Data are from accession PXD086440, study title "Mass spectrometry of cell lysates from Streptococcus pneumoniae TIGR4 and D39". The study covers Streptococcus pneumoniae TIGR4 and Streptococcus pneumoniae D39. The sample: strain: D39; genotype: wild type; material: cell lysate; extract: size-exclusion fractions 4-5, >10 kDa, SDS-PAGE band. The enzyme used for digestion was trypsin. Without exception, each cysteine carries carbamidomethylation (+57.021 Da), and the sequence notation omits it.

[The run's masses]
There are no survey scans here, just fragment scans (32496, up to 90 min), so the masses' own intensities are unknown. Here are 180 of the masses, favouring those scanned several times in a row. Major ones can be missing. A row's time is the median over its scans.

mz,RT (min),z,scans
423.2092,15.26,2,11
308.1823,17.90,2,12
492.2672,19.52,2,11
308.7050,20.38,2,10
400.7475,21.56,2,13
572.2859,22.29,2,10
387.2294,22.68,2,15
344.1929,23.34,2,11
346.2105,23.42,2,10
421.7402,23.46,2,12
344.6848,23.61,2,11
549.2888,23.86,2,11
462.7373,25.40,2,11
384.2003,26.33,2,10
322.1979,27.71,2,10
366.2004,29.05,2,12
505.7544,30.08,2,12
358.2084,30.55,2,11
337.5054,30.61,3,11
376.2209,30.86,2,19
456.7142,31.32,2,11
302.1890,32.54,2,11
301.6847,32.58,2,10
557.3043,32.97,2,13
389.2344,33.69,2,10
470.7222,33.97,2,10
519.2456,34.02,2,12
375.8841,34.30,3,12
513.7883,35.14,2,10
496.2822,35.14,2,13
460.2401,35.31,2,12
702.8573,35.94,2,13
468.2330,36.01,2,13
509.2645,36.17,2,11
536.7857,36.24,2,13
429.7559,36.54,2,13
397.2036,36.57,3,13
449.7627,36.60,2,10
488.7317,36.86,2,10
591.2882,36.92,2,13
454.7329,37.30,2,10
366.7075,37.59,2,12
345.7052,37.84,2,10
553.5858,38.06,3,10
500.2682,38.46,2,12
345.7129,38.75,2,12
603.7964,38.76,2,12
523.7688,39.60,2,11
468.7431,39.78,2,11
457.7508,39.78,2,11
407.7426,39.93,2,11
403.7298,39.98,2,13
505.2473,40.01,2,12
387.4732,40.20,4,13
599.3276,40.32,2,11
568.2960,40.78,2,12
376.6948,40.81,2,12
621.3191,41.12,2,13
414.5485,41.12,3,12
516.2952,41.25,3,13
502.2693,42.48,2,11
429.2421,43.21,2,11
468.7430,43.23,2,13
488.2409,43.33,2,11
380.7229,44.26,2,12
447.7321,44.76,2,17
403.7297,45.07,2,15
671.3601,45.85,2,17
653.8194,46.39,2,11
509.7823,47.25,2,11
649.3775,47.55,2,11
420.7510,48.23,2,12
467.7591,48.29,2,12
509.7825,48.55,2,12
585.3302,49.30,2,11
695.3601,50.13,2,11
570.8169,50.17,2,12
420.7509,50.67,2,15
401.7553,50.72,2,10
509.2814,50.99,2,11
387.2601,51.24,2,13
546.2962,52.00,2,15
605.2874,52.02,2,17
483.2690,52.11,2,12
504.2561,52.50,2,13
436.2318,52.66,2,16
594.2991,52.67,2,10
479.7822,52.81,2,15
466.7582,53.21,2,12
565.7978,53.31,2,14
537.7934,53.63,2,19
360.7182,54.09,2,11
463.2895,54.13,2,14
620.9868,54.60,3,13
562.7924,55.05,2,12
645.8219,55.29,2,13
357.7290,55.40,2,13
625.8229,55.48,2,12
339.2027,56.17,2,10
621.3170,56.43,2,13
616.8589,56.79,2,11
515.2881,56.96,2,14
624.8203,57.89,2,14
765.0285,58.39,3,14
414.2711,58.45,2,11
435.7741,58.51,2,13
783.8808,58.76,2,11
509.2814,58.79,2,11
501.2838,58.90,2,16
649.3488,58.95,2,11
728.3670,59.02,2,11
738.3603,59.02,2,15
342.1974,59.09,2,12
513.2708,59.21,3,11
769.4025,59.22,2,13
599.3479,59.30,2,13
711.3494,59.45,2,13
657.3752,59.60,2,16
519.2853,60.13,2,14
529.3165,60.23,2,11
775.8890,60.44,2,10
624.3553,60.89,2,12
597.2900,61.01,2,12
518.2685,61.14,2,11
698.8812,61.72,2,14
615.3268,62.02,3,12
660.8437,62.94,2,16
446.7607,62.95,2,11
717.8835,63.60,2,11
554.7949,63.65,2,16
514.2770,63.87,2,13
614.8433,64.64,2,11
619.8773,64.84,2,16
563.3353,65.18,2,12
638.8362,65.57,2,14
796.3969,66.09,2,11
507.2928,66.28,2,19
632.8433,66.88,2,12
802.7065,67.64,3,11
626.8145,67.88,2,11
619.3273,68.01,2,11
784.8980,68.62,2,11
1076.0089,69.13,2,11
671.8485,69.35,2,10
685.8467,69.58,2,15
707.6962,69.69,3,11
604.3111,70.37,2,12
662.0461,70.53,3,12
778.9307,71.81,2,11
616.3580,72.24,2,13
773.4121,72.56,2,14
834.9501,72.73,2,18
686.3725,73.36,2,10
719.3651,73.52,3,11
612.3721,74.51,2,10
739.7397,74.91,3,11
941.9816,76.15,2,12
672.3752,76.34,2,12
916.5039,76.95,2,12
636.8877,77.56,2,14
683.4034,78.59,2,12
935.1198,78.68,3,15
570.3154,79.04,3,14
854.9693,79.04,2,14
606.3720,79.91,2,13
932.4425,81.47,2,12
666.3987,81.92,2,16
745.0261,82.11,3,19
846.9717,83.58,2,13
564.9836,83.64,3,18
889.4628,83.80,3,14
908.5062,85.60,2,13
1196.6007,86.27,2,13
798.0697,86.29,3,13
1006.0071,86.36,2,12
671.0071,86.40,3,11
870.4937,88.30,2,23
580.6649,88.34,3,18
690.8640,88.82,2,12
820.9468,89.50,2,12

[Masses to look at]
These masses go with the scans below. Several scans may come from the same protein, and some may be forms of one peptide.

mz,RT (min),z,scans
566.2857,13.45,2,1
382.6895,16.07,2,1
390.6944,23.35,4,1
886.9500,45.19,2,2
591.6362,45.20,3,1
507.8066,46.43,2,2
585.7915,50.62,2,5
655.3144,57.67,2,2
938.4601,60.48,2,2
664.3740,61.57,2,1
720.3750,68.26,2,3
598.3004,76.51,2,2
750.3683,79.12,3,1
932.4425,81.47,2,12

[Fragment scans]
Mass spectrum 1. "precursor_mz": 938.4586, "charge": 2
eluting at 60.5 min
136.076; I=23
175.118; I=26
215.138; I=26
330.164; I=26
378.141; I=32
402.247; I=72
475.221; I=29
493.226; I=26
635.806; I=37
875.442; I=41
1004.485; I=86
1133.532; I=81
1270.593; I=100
ID: ELSYLHEEGVTTDNLR - almost certain
From: Adenylosuccinate synthetase (purA, Q04N48)
Labelled peaks: 175.118: y1; 402.247: y3; 875.442: y8; 1004.485: y9; 1133.532: y10; 1270.593: y11; 635.806: y11(2+); 330.164: b3; 493.226: b4; 475.221: b4-18; 215.138: a2; 136.076: immonium Y

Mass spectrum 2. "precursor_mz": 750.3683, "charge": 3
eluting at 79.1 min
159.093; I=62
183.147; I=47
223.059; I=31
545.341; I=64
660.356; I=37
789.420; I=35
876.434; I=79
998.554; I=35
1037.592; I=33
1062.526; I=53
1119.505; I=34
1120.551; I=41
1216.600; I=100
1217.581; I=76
ID: CKPIYEELPGWSEDITGVR - highly likely
From: Adenylosuccinate synthetase (purA, Q04N48)
Labelled peaks: 545.341: y5; 660.356: y6; 789.420: y7; 876.434: y8; 1062.526: y9; 1216.600: y11; 159.093: immonium W

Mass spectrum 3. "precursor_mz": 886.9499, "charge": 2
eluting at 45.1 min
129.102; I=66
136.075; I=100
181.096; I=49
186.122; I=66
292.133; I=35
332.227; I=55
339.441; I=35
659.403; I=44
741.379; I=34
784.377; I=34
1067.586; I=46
ID: YQGGDNAGHTIVIDGKK - about even
From: Adenylosuccinate synthetase (purA, Q04N48), if the peptide is right
Labelled peaks: 332.227: y3; 659.403: y6; 741.379: y15(2+); 292.133: b2; 129.102: y1-18; 186.122: int. GK; 136.075: immonium Y

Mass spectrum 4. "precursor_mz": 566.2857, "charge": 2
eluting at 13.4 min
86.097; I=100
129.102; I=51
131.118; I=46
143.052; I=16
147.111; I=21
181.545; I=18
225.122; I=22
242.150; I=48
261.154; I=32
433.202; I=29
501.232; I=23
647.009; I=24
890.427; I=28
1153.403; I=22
ID: LQEEAKGDNK - highly likely
From: Adenylosuccinate synthetase (purA, Q04N48)
Labelled peaks: 147.111: y1; 261.154: y2; 433.202: y4; 890.427: y8; 242.150: b2; 129.102: y1-18; 501.232: y9-17(2+); 225.122: b2-17; 86.097: immonium L/I

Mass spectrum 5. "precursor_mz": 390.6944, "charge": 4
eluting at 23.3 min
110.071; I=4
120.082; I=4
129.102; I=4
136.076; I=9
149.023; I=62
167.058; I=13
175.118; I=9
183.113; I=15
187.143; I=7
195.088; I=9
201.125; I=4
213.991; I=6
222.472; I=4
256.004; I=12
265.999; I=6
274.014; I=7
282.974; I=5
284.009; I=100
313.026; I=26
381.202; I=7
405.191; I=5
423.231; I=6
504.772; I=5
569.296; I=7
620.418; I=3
ID: EVGHEYGTTTGRPR - highly likely
From: Adenylosuccinate synthetase (purA, Q04N48)
Labelled peaks: 175.118: y1; 423.231: y8(2+); 504.772: y9(2+); 569.296: y10(2+); 405.191: b4-18; 201.125: a2; 110.071: immonium H; 136.076: immonium Y

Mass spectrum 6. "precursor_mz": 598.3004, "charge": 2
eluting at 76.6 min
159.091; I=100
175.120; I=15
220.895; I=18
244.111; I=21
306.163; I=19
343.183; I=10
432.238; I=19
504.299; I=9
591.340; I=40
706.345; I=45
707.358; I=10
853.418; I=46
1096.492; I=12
ID: VGWFDSVVMR - almost certain
From: Adenylosuccinate synthetase (purA, Q04N48)
Labelled peaks: 175.120: y1; 306.163: y2; 504.299: y4; 591.340: y5; 706.345: y6; 853.418: y7; 343.183: b3; 244.111: int. GW; 159.091: immonium W

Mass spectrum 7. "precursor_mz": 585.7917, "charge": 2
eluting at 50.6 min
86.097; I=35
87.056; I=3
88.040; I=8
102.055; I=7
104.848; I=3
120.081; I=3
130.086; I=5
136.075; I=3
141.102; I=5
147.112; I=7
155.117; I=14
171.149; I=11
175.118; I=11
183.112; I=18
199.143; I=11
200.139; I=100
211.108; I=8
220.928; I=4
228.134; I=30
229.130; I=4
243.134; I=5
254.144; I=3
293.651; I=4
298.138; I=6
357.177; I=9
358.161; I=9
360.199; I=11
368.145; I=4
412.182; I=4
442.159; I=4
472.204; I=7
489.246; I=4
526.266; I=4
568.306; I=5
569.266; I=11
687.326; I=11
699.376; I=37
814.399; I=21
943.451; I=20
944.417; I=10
ID: NLEDLPENAR - almost certain
From: Adenylosuccinate synthetase (purA, Q04N48)
Labelled peaks: 175.118: y1; 360.199: y3; 489.246: y4; 293.651: y5(2+); 699.376: y6; 814.399: y7; 943.451: y8; 228.134: b2; 357.177: b3; 472.204: b4; 229.130: y2-17; 569.266: y5-17; 211.108: b2-17; 87.056: a1; 200.139: a2; 243.134: int. LE; 358.161: int. LED; 412.182: int. PENA; 86.097: immonium L/I; 88.040: immonium D; 102.055: immonium E

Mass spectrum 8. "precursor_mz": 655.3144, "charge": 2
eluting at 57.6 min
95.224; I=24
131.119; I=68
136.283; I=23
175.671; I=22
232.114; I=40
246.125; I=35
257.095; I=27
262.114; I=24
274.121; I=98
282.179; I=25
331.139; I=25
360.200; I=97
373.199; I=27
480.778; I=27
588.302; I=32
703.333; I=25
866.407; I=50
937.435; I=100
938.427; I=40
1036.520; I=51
ID: ICVAYDLDGQR - almost certain
From: Adenylosuccinate synthetase (purA, Q04N48)
Labelled peaks: 360.200: y3; 588.302: y5; 703.333: y6; 866.407: y7; 937.435: y8; 1036.520: y9; 274.121: b2; 246.125: a2

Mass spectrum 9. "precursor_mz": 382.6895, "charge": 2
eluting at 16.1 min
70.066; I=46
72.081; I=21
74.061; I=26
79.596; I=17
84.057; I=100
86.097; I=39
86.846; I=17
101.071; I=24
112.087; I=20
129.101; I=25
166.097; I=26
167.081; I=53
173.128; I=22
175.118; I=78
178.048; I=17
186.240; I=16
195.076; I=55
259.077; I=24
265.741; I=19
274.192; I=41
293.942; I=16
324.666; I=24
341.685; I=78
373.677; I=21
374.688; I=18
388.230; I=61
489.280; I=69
ID: ATGM(ox)NVR - about even
From: Endo-beta-N-acetylglucosaminidase (AZJ28_13640, A0A559GEQ6), if the peptide is right
Labelled peaks: 175.118: y1; 274.192: y2; 388.230: y3; 373.677: precursor-18(2+); 72.081: immonium V; 74.061: immonium T; 112.087: immonium R-17

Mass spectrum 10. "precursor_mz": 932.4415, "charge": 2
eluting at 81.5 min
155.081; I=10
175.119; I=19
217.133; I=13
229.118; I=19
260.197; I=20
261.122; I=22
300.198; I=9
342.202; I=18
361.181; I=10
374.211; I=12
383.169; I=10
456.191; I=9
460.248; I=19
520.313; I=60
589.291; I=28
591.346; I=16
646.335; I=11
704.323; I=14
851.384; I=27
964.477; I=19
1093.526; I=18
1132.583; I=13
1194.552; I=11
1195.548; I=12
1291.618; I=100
ID: VGDGPFPTELFDEVGER - almost certain
From: Adenylosuccinate synthetase (purA, Q04N48)
Labelled peaks: 175.119: y1; 361.181: y3; 460.248: y4; 589.291: y5; 704.323: y6; 851.384: y7; 964.477: y8; 1093.526: y9; 1194.552: y10; 1291.618: y11; 155.081: int. GP; 229.118: int. EV; 1195.548: y10 iso1

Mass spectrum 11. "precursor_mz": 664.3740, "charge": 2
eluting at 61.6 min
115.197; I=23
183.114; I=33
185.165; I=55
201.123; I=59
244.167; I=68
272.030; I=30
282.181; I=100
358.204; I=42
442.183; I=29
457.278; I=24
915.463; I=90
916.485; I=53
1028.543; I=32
ID: ISVIGNGMVVNPK - almost certain
From: Adenylosuccinate synthetase (purA, Q04N48)
Labelled peaks: 244.167: y2; 358.204: y3; 457.278: y4; 915.463: y9; 1028.543: y10; 201.123: b2; 183.114: b2-18; 282.181: b3-18

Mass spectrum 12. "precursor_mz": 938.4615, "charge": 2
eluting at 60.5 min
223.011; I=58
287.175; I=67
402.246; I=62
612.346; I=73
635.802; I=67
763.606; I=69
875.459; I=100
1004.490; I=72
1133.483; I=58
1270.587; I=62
The same precursor as scan 1 and at about the same time. The peaks in common include that scan's y3, y8, y9, y11 and y11(2+).
ID: ELSYLHEEGVTTDNLR - highly likely
From: Adenylosuccinate synthetase (purA, Q04N48)
Labelled peaks: 402.246: y3; 875.459: y8; 1004.490: y9; 1270.587: y11; 635.802: y11(2+)

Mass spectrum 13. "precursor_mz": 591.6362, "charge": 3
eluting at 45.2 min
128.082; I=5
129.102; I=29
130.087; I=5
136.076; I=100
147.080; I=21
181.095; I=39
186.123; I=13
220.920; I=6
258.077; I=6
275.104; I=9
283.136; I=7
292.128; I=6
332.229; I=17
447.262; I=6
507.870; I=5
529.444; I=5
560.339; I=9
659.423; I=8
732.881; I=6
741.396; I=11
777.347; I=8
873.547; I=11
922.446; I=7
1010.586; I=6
ID: YQGGDNAGHTIVIDGKK - highly likely
From: Adenylosuccinate synthetase (purA, Q04N48)
Labelled peaks: 332.229: y3; 447.262: y4; 560.339: y5; 873.547: y8; 1010.586: y9; 741.396: y15(2+); 292.128: b2; 129.102: y1-18; 130.087: y1-17; 732.881: y15-17(2+); 275.104: b2-17; 186.123: int. GK; 136.076: immonium Y

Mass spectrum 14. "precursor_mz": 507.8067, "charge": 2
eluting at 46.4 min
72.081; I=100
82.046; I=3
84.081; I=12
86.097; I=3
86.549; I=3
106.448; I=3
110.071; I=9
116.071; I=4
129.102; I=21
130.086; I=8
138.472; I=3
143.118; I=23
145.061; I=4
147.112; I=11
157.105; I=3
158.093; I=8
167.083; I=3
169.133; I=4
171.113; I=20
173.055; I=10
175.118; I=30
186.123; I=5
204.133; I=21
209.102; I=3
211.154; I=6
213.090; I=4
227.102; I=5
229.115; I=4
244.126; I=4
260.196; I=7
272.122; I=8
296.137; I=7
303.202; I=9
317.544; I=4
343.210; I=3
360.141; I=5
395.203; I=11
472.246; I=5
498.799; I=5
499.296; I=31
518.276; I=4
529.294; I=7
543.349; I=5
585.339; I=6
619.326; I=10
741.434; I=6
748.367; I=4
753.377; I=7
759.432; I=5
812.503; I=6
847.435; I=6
ID: RVSELVGVR - almost certain
From: Adenylosuccinate synthetase (purA, Q04N48)
Labelled peaks: 175.118: y1; 759.432: y7; 343.210: b3; 472.246: b4; 585.339: b5; 741.434: b7; 158.093: y1-17; 498.799: precursor-18(2+); 499.296: precursor-17(2+); 72.081: immonium V; 86.097: immonium L/I

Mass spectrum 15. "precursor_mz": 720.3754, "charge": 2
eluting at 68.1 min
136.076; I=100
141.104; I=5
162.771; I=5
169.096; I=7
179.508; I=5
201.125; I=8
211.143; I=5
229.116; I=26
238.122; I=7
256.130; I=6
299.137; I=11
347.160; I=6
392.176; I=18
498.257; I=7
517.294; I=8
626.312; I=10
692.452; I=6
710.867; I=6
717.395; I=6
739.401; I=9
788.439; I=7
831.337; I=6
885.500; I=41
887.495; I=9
ID: IDYYPASLEQLK - highly likely
From: Adenylosuccinate synthetase (purA, Q04N48)
Labelled peaks: 517.294: y4; 717.395: y6; 788.439: y7; 885.500: y8; 229.116: b2; 392.176: b3; 201.125: a2; 169.096: int. PA; 626.312: int. PASLEQ; 136.076: immonium Y

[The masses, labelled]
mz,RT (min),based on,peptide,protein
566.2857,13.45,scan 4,LQEEAKGDNK,purA
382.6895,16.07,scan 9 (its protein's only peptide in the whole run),ATGM(ox)NVR (only a guess),"Endo-beta-N-acetylglucosaminidase (A0A559GEQ6), if the peptide is right (rests on one peptide)"
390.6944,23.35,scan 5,EVGHEYGTTTGRPR,purA
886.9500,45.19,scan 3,YQGGDNAGHTIVIDGKK (uncertain),"purA, if the peptide is right"
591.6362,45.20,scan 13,YQGGDNAGHTIVIDGKK,purA
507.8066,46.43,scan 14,RVSELVGVR,purA
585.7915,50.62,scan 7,NLEDLPENAR,purA
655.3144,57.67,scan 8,ICVAYDLDGQR,purA
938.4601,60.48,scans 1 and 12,ELSYLHEEGVTTDNLR,purA
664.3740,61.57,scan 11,ISVIGNGMVVNPK,purA
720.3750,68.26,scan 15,IDYYPASLEQLK,purA
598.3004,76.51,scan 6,VGWFDSVVMR,purA
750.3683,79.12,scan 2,CKPIYEELPGWSEDITGVR,purA
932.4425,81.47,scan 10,VGDGPFPTELFDEVGER,purA

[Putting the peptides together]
- Scans 1, 2, 4, 5, 6, 7, 8, 10, 11, 12, 13, 14 and 15: 12 peptides of Adenylosuccinate synthetase (purA, Q04N48). These scans cover residues 33-49, 65-77, 82-97, 115-124, 272-288, 291-304, 306-315, 342-364, 366-394 and 399-407 of its 428 residues. Scan 3 may belong here too.